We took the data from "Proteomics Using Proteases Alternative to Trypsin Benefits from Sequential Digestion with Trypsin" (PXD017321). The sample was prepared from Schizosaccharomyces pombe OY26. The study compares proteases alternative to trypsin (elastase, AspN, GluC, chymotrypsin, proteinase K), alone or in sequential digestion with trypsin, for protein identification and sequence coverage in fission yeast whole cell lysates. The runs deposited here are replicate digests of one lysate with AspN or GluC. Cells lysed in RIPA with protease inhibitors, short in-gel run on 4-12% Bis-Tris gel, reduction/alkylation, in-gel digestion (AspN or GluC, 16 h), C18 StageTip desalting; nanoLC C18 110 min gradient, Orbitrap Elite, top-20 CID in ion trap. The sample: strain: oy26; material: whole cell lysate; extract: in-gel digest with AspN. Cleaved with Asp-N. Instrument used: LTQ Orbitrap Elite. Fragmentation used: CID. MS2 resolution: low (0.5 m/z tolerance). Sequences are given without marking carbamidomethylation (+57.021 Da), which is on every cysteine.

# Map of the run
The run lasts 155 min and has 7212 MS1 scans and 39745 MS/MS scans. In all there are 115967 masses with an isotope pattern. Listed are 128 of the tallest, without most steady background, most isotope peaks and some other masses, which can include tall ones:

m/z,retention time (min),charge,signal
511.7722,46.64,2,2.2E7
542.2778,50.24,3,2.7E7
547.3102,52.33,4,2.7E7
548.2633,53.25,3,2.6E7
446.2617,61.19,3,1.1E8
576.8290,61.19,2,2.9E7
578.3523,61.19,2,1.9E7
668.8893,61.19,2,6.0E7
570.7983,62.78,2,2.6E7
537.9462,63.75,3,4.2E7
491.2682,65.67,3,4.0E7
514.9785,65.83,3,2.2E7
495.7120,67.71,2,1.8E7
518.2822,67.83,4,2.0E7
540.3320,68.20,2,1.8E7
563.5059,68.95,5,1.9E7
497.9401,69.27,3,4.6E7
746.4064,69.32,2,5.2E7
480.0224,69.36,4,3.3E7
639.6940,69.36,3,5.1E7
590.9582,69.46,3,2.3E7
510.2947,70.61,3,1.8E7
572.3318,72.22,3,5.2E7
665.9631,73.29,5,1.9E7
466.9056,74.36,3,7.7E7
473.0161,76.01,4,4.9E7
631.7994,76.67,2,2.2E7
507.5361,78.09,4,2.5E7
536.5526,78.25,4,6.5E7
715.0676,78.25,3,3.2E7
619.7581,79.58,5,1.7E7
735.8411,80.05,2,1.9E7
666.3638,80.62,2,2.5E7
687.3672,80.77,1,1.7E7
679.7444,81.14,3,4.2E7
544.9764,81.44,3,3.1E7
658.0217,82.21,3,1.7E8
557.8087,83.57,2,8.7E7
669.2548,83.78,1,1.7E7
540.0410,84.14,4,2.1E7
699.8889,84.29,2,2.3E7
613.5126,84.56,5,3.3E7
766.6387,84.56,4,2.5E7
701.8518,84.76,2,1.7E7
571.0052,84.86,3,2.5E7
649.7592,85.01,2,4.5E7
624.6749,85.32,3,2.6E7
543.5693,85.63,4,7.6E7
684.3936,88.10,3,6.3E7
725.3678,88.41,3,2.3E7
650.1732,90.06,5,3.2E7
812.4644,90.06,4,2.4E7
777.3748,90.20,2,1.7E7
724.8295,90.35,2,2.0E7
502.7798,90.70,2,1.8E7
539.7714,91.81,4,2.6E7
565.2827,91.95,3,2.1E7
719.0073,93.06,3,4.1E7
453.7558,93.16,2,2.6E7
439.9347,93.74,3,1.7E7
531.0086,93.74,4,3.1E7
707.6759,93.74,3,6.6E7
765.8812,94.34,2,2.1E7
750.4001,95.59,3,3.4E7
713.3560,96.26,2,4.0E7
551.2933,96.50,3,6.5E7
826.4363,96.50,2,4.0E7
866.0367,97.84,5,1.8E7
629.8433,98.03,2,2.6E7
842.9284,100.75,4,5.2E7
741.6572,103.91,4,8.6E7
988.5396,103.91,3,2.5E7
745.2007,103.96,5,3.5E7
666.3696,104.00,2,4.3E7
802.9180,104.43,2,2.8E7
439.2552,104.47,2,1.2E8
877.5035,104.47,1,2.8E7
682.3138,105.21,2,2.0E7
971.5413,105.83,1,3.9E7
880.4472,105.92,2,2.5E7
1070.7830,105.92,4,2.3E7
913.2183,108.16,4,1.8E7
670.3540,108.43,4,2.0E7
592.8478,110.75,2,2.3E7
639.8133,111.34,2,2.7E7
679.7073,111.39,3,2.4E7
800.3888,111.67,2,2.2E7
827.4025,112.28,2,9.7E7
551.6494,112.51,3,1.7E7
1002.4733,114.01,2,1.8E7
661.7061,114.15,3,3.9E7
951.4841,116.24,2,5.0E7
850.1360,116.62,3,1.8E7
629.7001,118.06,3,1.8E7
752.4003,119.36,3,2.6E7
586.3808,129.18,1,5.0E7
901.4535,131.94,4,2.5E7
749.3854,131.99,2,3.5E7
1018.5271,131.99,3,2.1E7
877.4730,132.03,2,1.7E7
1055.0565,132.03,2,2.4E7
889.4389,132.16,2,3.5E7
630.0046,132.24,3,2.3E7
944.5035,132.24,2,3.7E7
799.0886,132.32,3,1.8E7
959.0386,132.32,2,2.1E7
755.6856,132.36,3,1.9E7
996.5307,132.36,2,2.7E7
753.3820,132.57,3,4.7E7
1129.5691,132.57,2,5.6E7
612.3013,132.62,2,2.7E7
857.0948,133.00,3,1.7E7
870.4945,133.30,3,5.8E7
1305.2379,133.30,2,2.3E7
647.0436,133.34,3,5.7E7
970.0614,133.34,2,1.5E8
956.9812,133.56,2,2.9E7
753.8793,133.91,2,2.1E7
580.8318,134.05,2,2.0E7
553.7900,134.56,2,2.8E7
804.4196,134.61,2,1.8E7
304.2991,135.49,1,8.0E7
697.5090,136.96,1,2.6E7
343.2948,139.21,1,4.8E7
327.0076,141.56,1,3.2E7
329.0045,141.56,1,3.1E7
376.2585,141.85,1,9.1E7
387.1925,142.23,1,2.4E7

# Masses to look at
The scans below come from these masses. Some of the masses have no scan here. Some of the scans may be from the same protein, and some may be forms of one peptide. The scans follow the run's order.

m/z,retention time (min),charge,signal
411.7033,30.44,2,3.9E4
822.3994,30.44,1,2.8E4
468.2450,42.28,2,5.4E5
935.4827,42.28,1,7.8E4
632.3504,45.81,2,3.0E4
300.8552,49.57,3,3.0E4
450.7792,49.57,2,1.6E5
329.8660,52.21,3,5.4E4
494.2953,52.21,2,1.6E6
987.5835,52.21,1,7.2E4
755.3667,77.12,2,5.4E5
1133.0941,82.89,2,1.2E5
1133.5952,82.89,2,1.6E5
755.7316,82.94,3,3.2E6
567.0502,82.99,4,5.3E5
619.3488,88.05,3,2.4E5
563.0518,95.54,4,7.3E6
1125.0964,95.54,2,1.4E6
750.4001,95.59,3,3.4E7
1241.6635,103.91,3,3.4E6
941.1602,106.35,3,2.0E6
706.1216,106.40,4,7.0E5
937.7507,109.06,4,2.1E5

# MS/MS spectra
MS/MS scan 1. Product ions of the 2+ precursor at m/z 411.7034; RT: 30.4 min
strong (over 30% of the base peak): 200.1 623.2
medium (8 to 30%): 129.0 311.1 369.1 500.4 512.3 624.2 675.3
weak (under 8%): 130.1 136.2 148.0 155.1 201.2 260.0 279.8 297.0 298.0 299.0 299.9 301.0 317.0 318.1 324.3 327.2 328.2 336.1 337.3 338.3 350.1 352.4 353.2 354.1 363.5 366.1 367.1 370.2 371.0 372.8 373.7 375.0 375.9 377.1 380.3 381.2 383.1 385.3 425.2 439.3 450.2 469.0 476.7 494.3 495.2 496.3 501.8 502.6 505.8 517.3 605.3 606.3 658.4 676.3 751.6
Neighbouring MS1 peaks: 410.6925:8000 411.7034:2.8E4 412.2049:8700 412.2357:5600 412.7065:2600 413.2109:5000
Candidates, best first:
1. AKPTNYE, almost certain, 99%
From: Glyceraldehyde-3-phosphate dehydrogenase 1 (tdh1, P78958) (or a close relative)
Fragment ions:
| m/z | ion |
|---|---|
| 148.0 | y1 |
| 200.1 | b2 |
| 311.1 | y2 |
| 425.2 | y3 |
| 495.2 | b5-NH3 |
| 496.3 | b5-NH3 isotope |
| 512.3 | b5 |
| 605.3 | y5-H2O |
| 623.2 | y5 |
| 624.2 | y5 isotope |
| 658.4 | b6-NH3 |
| 675.3 | b6 |
| 676.3 | b6 isotope |

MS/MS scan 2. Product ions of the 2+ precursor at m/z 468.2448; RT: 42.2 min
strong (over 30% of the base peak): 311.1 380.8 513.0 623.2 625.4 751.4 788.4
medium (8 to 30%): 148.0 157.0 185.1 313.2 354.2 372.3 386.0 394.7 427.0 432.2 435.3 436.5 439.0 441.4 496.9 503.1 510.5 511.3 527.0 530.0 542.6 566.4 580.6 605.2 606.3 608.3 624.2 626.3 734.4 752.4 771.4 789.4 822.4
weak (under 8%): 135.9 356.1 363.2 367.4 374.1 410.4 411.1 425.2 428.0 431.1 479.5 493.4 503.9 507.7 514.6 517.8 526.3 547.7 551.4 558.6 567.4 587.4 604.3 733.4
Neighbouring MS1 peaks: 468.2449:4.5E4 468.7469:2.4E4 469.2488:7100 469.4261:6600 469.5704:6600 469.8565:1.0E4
Compared with scan 1, this peptide measures about 113.08 Da heavier. Recurring here: scan 1's y1, y2, y3 and y5. Moved by the same mass: that scan's b2 to 313.2 (b3 here), b5 to 625.4 (b6 here), b6 to 788.4 (b7 here).
Candidates, best first:
1. LAKPTNYE, almost certain, 99%
From: Glyceraldehyde-3-phosphate dehydrogenase 1 (tdh1, P78958) (or a close relative)
Fragment ions:
| m/z | ion |
|---|---|
| 135.9 | imm. Y |
| 148.0 | y1 |
| 157.0 | a2 |
| 185.1 | b2 |
| 311.1 | y2 |
| 313.2 | b3 |
| 394.7 | b7^2+ |
| 410.4 | b4 |
| 425.2 | y3 |
| 493.4 | b5-H2O |
| 511.3 | b5 |
| 526.3 | y4 |
| 605.2 | y5-H2O |
| 608.3 | b6-NH3 |
| 623.2 | y5 |
| 624.2 | y5 isotope |
| 625.4 | b6 |
| 626.3 | b6 isotope |
| 733.4 | y6-H2O |
| 734.4 | y6-NH3 |
| 751.4 | y6 |
| 752.4 | y6 isotope |
| 771.4 | b7-NH3 |
| 788.4 | b7 |
| 789.4 | b7 isotope |
| 822.4 | y7 |

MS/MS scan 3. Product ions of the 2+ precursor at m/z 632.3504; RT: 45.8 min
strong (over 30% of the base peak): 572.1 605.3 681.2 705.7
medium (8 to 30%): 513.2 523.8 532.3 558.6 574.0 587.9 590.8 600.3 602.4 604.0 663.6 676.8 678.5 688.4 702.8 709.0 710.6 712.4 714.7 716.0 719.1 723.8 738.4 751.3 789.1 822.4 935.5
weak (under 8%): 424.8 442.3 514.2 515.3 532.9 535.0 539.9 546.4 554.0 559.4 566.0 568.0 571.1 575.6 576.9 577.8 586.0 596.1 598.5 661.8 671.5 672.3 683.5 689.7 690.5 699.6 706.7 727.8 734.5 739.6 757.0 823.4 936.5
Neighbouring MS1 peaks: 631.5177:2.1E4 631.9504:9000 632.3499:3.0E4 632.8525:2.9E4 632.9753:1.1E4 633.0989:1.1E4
Relative to scan 2, this peptide measures about 328.21 Da heavier. Shared peaks include scan 2's y6 and y7. Moved by the same mass: scan 2's b2 to 513.2 (b5 here), b4 to 738.4 (b7 here).
Candidates, best first:
1. TVKLAKPTNYE, almost certain, 99%
From: Glyceraldehyde-3-phosphate dehydrogenase 1 (tdh1, P78958) (or a close relative)
Fragment ions:
| m/z | ion |
|---|---|
| 442.3 | b4 |
| 513.2 | b5 |
| 532.3 | y9^2+ |
| 738.4 | b7 |
| 751.3 | y6 |
| 822.4 | y7 |
| 823.4 | y7 isotope |
| 935.5 | y8 |

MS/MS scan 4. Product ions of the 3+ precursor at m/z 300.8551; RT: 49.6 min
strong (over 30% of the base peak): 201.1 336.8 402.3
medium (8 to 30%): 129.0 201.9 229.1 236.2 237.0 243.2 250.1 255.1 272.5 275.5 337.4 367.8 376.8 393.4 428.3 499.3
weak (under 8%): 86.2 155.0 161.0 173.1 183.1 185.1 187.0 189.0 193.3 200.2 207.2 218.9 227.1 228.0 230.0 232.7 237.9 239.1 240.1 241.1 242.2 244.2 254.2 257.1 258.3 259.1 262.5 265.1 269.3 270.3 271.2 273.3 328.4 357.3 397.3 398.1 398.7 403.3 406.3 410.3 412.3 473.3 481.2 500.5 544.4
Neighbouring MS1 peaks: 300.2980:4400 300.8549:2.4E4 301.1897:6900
Candidates, best first:
1. DIKAAIKAA, almost certain, 99%
From: Glyceraldehyde-3-phosphate dehydrogenase 1 (tdh1, P78958) (or a close relative)
Fragment ions:
| m/z | ion |
|---|---|
| 161.0 | y2 |
| 201.1 | a2 |
| 229.1 | b2 |
| 250.1 | b5^2+ |
| 272.5 | y6^2+ |
| 336.8 | y7^2+ |
| 357.3 | b3 |
| 393.4 | y8^2+ |
| 402.3 | y4 |
| 403.3 | y4 isotope |
| 428.3 | b4 |
| 473.3 | y5 |
| 499.3 | b5 |
| 500.5 | b5 isotope |
| 544.4 | y6 |

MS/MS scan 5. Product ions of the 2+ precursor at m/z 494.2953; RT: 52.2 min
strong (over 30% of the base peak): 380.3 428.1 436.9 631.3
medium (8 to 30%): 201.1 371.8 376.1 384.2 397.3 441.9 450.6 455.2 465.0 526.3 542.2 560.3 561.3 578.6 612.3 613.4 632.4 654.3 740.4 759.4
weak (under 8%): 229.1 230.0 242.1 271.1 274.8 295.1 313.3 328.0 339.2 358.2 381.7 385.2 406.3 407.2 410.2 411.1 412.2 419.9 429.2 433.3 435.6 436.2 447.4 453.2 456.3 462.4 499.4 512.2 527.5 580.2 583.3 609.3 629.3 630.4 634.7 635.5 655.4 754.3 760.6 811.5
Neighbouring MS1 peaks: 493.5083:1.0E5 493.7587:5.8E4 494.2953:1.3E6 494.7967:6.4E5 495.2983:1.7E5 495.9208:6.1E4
Against scan 4, the neutral mass is about 87.03 Da heavier. The peaks in common include scan 4's b2, b4 and b5. Shifted by that mass, divided by the ion's charge: that scan's y5 to 560.3 (y6 here), y6 to 631.3 (y7 here), y7^2+ to 380.3 (y8^2+ here), y8^2+ to 436.9 (y9^2+ here).
Candidates, best first:
1. DIKAAIKAAS, almost certain, 99%
From: Glyceraldehyde-3-phosphate dehydrogenase 1 (tdh1, P78958) (or a close relative)
Fragment ions:
| m/z | ion |
|---|---|
| 201.1 | a2 |
| 229.1 | b2 |
| 339.2 | b3-H2O |
| 358.2 | y4-H2O |
| 376.1 | y4 |
| 380.3 | y8^2+ |
| 410.2 | b4-H2O |
| 428.1 | b4 |
| 429.2 | b4 isotope |
| 436.9 | y9^2+ |
| 441.9 | b9^2+ |
| 499.4 | b5 |
| 560.3 | y6 |
| 561.3 | y6 isotope |
| 612.3 | b6 |
| 631.3 | y7 |
| 632.4 | y7 isotope |
| 740.4 | b7 |
| 759.4 | y8 |
| 760.6 | y8 isotope |
| 811.5 | b8 |

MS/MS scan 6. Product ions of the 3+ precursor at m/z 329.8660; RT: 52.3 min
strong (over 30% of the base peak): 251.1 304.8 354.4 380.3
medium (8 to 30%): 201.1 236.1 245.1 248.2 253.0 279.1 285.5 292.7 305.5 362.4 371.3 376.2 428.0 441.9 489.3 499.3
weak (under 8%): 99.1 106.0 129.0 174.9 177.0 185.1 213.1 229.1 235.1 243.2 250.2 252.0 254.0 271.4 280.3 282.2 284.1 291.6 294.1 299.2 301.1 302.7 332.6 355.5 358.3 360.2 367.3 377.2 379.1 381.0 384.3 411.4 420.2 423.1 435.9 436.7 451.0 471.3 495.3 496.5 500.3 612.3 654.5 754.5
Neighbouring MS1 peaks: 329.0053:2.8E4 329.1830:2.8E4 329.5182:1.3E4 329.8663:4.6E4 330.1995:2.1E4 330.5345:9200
Same neutral mass as scan 5, in a different charge state and at about the same time. Shared peaks include that scan's b2, b5, b6, b9^2+, y4 and y8^2+.
Candidates, best first:
1. DIKAAIKAAS, almost certain, 99%
From: Glyceraldehyde-3-phosphate dehydrogenase 1 (tdh1, P78958) (or a close relative)
Fragment ions:
| m/z | ion |
|---|---|
| 106.0 | y1 |
| 201.1 | a2 |
| 229.1 | b2 |
| 236.1 | y5-H2O^2+ |
| 245.1 | y5^2+ |
| 250.2 | b5^2+ |
| 358.3 | y4-H2O |
| 376.2 | y4 |
| 377.2 | y4 isotope |
| 380.3 | y8^2+ |
| 428.0 | y9-H2O^2+ |
| 441.9 | b9^2+ |
| 489.3 | y5 |
| 499.3 | b5 |
| 500.3 | b5 isotope |
| 612.3 | b6 |

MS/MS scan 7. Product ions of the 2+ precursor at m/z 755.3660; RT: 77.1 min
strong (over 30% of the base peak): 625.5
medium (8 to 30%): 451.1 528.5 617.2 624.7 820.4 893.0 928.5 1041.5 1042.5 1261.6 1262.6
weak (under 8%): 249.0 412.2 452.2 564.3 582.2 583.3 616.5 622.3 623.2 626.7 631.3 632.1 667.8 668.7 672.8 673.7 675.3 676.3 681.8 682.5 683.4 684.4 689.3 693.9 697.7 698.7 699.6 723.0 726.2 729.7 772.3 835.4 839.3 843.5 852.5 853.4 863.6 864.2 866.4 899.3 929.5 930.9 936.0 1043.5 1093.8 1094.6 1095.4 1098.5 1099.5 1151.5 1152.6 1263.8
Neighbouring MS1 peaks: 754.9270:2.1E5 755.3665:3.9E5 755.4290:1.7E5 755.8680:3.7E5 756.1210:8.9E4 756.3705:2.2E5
Candidates, best first:
1. AASEGPMKGVLGYTE, almost certain, 99%
From: Glyceraldehyde-3-phosphate dehydrogenase 1 (tdh1, P78958) (or a close relative)
Fragment ions:
| m/z | ion |
|---|---|
| 249.0 | y2 |
| 412.2 | y3 |
| 451.1 | y4-H2O |
| 452.2 | y4-H2O isotope |
| 582.2 | y5 |
| 583.3 | y5 isotope |
| 772.3 | b8 |
| 866.4 | y8 |
| 928.5 | b10 |
| 929.5 | b10 isotope |
| 1041.5 | b11 |
| 1042.5 | b11 isotope |
| 1094.6 | y10 |
| 1095.4 | y10 isotope |
| 1098.5 | b12 |
| 1099.5 | b12 isotope |
| 1151.5 | y11 |
| 1261.6 | b13 |

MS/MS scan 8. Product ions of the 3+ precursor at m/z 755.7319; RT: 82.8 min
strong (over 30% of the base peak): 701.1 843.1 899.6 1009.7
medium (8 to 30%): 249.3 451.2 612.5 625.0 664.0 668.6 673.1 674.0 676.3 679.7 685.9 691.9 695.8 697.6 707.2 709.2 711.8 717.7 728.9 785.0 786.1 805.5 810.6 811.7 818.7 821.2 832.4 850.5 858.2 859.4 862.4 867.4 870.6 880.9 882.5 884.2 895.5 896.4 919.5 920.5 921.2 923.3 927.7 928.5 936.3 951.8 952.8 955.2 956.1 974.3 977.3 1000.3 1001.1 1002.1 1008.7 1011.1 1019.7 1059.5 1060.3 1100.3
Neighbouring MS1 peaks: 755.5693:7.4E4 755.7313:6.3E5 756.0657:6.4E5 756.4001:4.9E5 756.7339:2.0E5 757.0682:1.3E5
Candidates, best first:
1. DIKAAIKAASEGPM[+15.9949]KGVLGYTE, highly likely, 90%
From: Glyceraldehyde-3-phosphate dehydrogenase 1 (tdh1, P78958) (or a close relative)
Fragment ions:
| m/z | ion |
|---|---|
| 249.3 | y2 |
| 451.2 | y4-H2O |
| 811.7 | b8 |
| 882.5 | b9 |
| 884.2 | y17^2+ |
| 919.5 | y18^2+ |
| 927.7 | b19^2+ |
| 955.2 | y19^2+ |
| 1059.5 | b21^2+ |

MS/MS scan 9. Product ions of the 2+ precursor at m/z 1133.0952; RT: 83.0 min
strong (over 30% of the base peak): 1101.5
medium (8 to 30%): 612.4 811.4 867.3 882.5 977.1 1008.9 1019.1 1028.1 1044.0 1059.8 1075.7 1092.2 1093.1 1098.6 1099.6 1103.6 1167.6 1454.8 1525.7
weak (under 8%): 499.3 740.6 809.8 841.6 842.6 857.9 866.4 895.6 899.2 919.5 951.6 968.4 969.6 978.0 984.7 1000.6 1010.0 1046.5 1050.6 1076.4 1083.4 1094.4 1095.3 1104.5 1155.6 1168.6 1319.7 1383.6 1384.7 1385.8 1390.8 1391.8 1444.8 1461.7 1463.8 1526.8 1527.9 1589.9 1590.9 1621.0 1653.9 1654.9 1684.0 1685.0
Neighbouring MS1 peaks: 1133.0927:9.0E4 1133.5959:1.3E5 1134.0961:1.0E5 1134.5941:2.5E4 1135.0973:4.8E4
Same neutral mass as scan 8, at another charge and at about the same time. Shared peaks include that scan's b8, b9, b21^2+ and y18^2+.
Candidates, best first:
1. DIKAAIKAASEGPM[+15.9949]KGVLGYTE, almost certain, 99%
From: Glyceraldehyde-3-phosphate dehydrogenase 1 (tdh1, P78958) (or a close relative)
Fragment ions:
| m/z | ion |
|---|---|
| 499.3 | b5 |
| 612.4 | b6 |
| 740.6 | b7 |
| 811.4 | b8 |
| 866.4 | y8 |
| 882.5 | b9 |
| 919.5 | y18^2+ |
| 951.6 | b10-H2O |
| 969.6 | b10 |
| 1019.1 | y20^2+ |
| 1059.8 | b21^2+ |
| 1075.7 | y21^2+ |
| 1098.6 | b11 |
| 1099.6 | b11 isotope |
| 1155.6 | b12 |
| 1167.6 | y11 |
| 1168.6 | y11 isotope |
| 1383.6 | y13 |
| 1384.7 | y13 isotope |
| 1454.8 | y14 |
| 1525.7 | y15 |
| 1526.8 | y15 isotope |
| 1527.9 | b15 |
| 1653.9 | y16 |
| 1654.9 | y16 isotope |
| 1684.0 | b17 |
| 1685.0 | b17 isotope |

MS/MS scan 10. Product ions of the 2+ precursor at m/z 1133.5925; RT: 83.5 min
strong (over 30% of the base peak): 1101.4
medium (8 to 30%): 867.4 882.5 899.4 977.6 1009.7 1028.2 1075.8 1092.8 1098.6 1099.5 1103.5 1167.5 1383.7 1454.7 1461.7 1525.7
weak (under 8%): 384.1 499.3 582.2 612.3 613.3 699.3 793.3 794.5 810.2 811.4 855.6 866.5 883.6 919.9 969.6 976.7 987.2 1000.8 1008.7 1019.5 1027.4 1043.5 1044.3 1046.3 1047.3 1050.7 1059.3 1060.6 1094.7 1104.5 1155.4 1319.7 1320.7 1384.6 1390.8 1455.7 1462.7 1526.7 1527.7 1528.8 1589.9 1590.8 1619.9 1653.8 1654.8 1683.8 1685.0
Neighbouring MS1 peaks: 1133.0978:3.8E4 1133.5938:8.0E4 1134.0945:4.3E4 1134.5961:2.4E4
Candidates, best first:
1. DIKAAIKAASEGPM[+15.9949]KGVLGYTE at M+1, almost certain, 99%
From: Glyceraldehyde-3-phosphate dehydrogenase 1 (tdh1, P78958) (or a close relative)
Fragment ions:
| m/z | ion |
|---|---|
| 499.3 | b5 |
| 582.2 | y5 |
| 612.3 | b6 |
| 613.3 | b6 isotope |
| 811.4 | b8 |
| 866.5 | y8 |
| 882.5 | b9 |
| 883.6 | b9 isotope |
| 899.4 | b18^2+ |
| 969.6 | b10 |
| 1075.8 | y21^2+ |
| 1098.6 | b11 |
| 1099.5 | b11 isotope |
| 1167.5 | y11 |
| 1383.7 | y13 |
| 1384.6 | y13 isotope |
| 1454.7 | y14 |
| 1455.7 | y14 isotope |
| 1525.7 | y15 |
| 1526.7 | y15 isotope |
| 1653.8 | y16 |
| 1683.8 | b17 |

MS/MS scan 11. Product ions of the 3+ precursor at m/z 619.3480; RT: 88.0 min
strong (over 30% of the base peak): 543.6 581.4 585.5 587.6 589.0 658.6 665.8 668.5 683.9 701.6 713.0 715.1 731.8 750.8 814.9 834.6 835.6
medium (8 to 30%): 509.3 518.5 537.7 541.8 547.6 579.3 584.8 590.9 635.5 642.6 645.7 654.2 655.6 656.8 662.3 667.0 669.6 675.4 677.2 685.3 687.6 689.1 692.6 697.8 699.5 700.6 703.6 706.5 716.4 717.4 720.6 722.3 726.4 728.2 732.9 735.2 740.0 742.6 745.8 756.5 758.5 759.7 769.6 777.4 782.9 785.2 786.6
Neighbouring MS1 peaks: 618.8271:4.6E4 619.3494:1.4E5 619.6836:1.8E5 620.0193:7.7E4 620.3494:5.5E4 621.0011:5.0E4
Compared with scan 9, this peptide measures about 409.15 Da lighter. Moved by the same mass, divided by the ion's charge: scan 9's y11 to 758.5 (y8 here), y18^2+ to 715.1 (y15^2+ here), y20^2+ to 814.9 (y17^2+ here).
Candidates, best first:
1. DIKAAIKAASEGPMKGVLG, almost certain, 99%
From: Glyceraldehyde-3-phosphate dehydrogenase 1 (tdh1, P78958) (or a close relative)
Fragment ions:
| m/z | ion |
|---|---|
| 543.6 | y17^3+ |
| 692.6 | b14^2+ |
| 701.6 | y7 |
| 715.1 | y15^2+ |
| 750.8 | y16^2+ |
| 756.5 | b15^2+ |
| 758.5 | y8 |
| 785.2 | b16^2+ |
| 814.9 | y17^2+ |
| 834.6 | b17^2+ |

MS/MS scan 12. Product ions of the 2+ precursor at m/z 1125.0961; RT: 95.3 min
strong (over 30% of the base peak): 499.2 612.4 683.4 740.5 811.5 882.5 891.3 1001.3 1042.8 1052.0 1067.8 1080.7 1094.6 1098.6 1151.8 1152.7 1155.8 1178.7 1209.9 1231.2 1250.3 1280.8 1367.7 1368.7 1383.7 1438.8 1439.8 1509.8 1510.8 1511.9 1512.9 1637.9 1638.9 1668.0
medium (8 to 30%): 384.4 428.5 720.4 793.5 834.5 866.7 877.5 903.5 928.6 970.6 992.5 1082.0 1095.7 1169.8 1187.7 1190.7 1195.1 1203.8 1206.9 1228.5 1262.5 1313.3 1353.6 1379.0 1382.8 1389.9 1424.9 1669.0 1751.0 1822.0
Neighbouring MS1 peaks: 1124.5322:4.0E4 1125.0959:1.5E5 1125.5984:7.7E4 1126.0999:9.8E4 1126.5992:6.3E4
Against scan 9, this peptide measures about 16.00 Da lighter. Recurring here: scan 9's b5, b6, b7, b8, b9, b11, b12 and y8. Shifted by that mass: scan 9's b15 to 1511.9, b17 to 1668.0, y11 to 1151.8, y13 to 1367.7, y14 to 1438.8.
Candidates, best first:
1. DIKAAIKAASEGPMKGVLGYTE, almost certain, 99%
From: Glyceraldehyde-3-phosphate dehydrogenase 1 (tdh1, P78958) (or a close relative)
Fragment ions:
| m/z | ion |
|---|---|
| 428.5 | b4 |
| 499.2 | b5 |
| 612.4 | b6 |
| 740.5 | b7 |
| 793.5 | b8-H2O |
| 811.5 | b8 |
| 834.5 | b17^2+ |
| 866.7 | y8 |
| 882.5 | b9 |
| 891.3 | b18^2+ |
| 1001.3 | b20^2+ |
| 1067.8 | y21^2+ |
| 1080.7 | b11-H2O |
| 1094.6 | y10 |
| 1095.7 | y10 isotope |
| 1098.6 | b11 |
| 1151.8 | y11 |
| 1152.7 | y11 isotope |
| 1155.8 | b12 |
| 1262.5 | y12-H2O |
| 1280.8 | y12 |
| 1367.7 | y13 |
| 1368.7 | y13 isotope |
| 1383.7 | b14 |
| 1438.8 | y14 |
| 1439.8 | y14 isotope |
| 1509.8 | y15 |
| 1510.8 | y15 isotope |
| 1511.9 | b15 |
| 1512.9 | b15 isotope |
| 1637.9 | y16 |
| 1638.9 | y16 isotope |
| 1668.0 | b17 |
| 1669.0 | b17 isotope |
| 1751.0 | y17 |
| 1822.0 | y18 |

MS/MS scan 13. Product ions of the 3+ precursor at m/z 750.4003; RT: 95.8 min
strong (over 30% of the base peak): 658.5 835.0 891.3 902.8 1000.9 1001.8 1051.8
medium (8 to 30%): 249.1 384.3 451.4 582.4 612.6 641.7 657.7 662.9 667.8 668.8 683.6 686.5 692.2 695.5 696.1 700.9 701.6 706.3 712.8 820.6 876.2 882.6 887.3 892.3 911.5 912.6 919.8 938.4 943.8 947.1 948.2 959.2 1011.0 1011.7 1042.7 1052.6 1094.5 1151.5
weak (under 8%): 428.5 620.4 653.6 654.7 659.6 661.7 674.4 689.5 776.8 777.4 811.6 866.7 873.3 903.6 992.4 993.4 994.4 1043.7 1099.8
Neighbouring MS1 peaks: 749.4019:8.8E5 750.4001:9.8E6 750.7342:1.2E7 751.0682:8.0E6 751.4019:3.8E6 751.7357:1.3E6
The same neutral mass as scan 12, in a different charge state. Shared peaks include that scan's b4, b8, b9, b18^2+, b20^2+, y8, y10 and y11.
Candidates, best first:
1. DIKAAIKAASEGPMKGVLGYTE, almost certain, 99%
From: Glyceraldehyde-3-phosphate dehydrogenase 1 (tdh1, P78958) (or a close relative)
Fragment ions:
| m/z | ion |
|---|---|
| 249.1 | y2 |
| 428.5 | b4 |
| 582.4 | y5 |
| 667.8 | b20^3+ |
| 674.4 | y20^3+ |
| 701.6 | b21^3+ |
| 811.6 | b8 |
| 866.7 | y8 |
| 876.2 | y17^2+ |
| 882.6 | b9 |
| 891.3 | b18^2+ |
| 911.5 | y18^2+ |
| 919.8 | b19^2+ |
| 947.1 | y19^2+ |
| 1000.9 | b20^2+ |
| 1011.0 | y20^2+ |
| 1042.7 | b21-H2O^2+ |
| 1051.8 | b21^2+ |
| 1094.5 | y10 |
| 1151.5 | y11 |

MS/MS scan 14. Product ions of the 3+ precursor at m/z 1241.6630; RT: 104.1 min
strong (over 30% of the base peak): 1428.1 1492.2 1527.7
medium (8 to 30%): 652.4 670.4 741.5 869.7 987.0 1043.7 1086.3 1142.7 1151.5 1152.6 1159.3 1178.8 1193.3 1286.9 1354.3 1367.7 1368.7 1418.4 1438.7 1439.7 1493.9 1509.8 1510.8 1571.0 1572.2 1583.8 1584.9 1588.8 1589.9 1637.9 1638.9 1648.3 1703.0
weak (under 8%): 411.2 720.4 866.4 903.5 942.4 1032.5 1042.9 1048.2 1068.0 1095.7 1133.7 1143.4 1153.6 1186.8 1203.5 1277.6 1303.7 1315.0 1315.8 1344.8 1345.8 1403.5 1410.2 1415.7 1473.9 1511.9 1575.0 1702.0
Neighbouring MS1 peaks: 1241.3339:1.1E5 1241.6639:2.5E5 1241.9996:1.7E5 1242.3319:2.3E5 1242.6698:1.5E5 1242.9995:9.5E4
Relative to scan 13, this peptide measures about 1473.79 Da heavier. Shared peaks include that scan's y8 and y11. Shifted by that mass, divided by the ion's charge: that scan's b20^3+ to 1159.3 (b33^3+ here).
Candidates, best first:
1. DLTVKLAKPTN[+0.9840]YEDIKAAIKAASEGPMKGVLGYTE, about even, 50%
2. DLTVKLAKPTNYEDIKAAIKAASEGPMKGVLGYTE at M+1, less likely, 15%
3. anything else, less likely, 35%
From: Glyceraldehyde-3-phosphate dehydrogenase 1 (tdh1, P78958) (or a close relative), if the peptide is right
Fragment ions (best match):
| m/z | ion |
|---|---|
| 411.2 | b4-H2O |
| 652.4 | b6-H2O |
| 670.4 | b6 |
| 720.4 | y7-H2O |
| 741.5 | b7 |
| 866.4 | y8 |
| 869.7 | b8 |
| 987.0 | b18^2+ |
| 1043.7 | b19^2+ |
| 1133.7 | y11-H2O |
| 1143.4 | b21^2+ |
| 1151.5 | y11 |
| 1152.6 | y11 isotope |
| 1159.3 | b33^3+ |
| 1178.8 | b22^2+ |
| 1203.5 | y34^3+ |
| 1286.9 | b24^2+ |
| 1345.8 | b12 |
| 1367.7 | y13 |
| 1368.7 | y13 isotope |
| 1428.1 | y27^2+ |
| 1438.7 | y14 |
| 1439.7 | y14 isotope |
| 1492.2 | y28^2+ |
| 1509.8 | y15 |
| 1510.8 | y15 isotope |
| 1527.7 | y29^2+ |
| 1575.0 | y30-H2O^2+ |
| 1583.8 | y30^2+ |
| 1637.9 | y16 |
| 1638.9 | y31-H2O^2+ |
| 1703.0 | b15 |

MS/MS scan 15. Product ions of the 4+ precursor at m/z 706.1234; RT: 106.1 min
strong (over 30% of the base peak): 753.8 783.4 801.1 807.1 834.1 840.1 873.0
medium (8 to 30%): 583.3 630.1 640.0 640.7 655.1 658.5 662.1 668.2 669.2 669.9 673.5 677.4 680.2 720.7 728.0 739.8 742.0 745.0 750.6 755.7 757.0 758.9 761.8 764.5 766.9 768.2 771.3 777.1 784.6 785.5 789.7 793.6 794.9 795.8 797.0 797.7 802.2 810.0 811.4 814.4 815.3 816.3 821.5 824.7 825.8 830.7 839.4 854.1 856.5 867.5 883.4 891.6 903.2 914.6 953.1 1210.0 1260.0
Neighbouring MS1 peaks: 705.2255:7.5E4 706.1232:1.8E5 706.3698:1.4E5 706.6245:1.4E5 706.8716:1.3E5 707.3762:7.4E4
Candidates, best first:
1. DIKAAIKAASEGPMKGVLGYTEDAVVST, highly likely, 90%
From: Glyceraldehyde-3-phosphate dehydrogenase 1 (tdh1, P78958)
Fragment ions:
| m/z | ion |
|---|---|
| 811.4 | b8 |
| 821.5 | y8 |
| 834.1 | y16^2+ |

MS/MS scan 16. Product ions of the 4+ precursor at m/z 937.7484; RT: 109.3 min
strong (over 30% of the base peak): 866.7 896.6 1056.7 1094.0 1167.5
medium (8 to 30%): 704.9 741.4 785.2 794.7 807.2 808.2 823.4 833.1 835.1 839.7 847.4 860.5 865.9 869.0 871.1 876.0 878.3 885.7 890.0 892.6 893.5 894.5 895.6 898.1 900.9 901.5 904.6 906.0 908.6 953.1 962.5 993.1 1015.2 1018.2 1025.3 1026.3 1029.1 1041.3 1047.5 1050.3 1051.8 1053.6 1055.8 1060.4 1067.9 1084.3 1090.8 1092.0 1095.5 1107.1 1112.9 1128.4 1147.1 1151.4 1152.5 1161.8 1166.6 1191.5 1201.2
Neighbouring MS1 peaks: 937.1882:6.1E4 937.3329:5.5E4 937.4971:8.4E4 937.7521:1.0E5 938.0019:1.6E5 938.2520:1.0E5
Candidates, best first: unknown

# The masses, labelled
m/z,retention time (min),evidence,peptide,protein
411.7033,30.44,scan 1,AKPTNYE,tdh1 (or a close relative)
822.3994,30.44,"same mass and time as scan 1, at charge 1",AKPTNYE,tdh1 (or a close relative)
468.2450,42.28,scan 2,LAKPTNYE,tdh1 (or a close relative)
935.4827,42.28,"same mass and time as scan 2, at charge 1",LAKPTNYE,tdh1 (or a close relative)
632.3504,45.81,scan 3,TVKLAKPTNYE,tdh1 (or a close relative)
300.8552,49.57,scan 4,DIKAAIKAA,tdh1 (or a close relative)
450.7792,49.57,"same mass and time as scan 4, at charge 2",DIKAAIKAA,tdh1 (or a close relative)
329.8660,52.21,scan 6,DIKAAIKAAS,tdh1 (or a close relative)
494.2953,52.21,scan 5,DIKAAIKAAS,tdh1 (or a close relative)
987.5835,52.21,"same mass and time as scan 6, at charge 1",DIKAAIKAAS,tdh1 (or a close relative)
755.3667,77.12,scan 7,AASEGPMKGVLGYTE,tdh1 (or a close relative)
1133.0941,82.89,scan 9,DIKAAIKAASEGPM[+15.9949]KGVLGYTE,tdh1 (or a close relative)
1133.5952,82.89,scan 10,DIKAAIKAASEGPM[+15.9949]KGVLGYTE at M+1,tdh1 (or a close relative)
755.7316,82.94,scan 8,DIKAAIKAASEGPM[+15.9949]KGVLGYTE,tdh1 (or a close relative)
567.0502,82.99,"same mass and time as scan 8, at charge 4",DIKAAIKAASEGPM[+15.9949]KGVLGYTE,tdh1 (or a close relative)
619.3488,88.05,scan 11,DIKAAIKAASEGPMKGVLG,tdh1 (or a close relative)
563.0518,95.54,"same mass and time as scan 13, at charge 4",DIKAAIKAASEGPMKGVLGYTE,tdh1 (or a close relative)
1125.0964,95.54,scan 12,DIKAAIKAASEGPMKGVLGYTE,tdh1 (or a close relative)
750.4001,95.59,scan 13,DIKAAIKAASEGPMKGVLGYTE,tdh1 (or a close relative)
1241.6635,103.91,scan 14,DLTVKLAKPTN[+0.9840]YEDIKAAIKAASEGPMKGVLGYTE (uncertain),"tdh1 (or a close relative), if the peptide is right"
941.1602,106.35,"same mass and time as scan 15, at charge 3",DIKAAIKAASEGPMKGVLGYTEDAVVST,tdh1
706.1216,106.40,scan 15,DIKAAIKAASEGPMKGVLGYTEDAVVST,tdh1
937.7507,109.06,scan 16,not assigned,-

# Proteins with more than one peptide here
- Scans 1, 2, 3, 4, 5, 6, 7, 8, 9, 10, 11, 12, 13 and 15: 9 peptides of Glyceraldehyde-3-phosphate dehydrogenase 1 (tdh1, P78958). These scans cover residues 246-284 of its 336 residues. 8 of the peptides could also come from a close relative. Scan 14 may belong here too.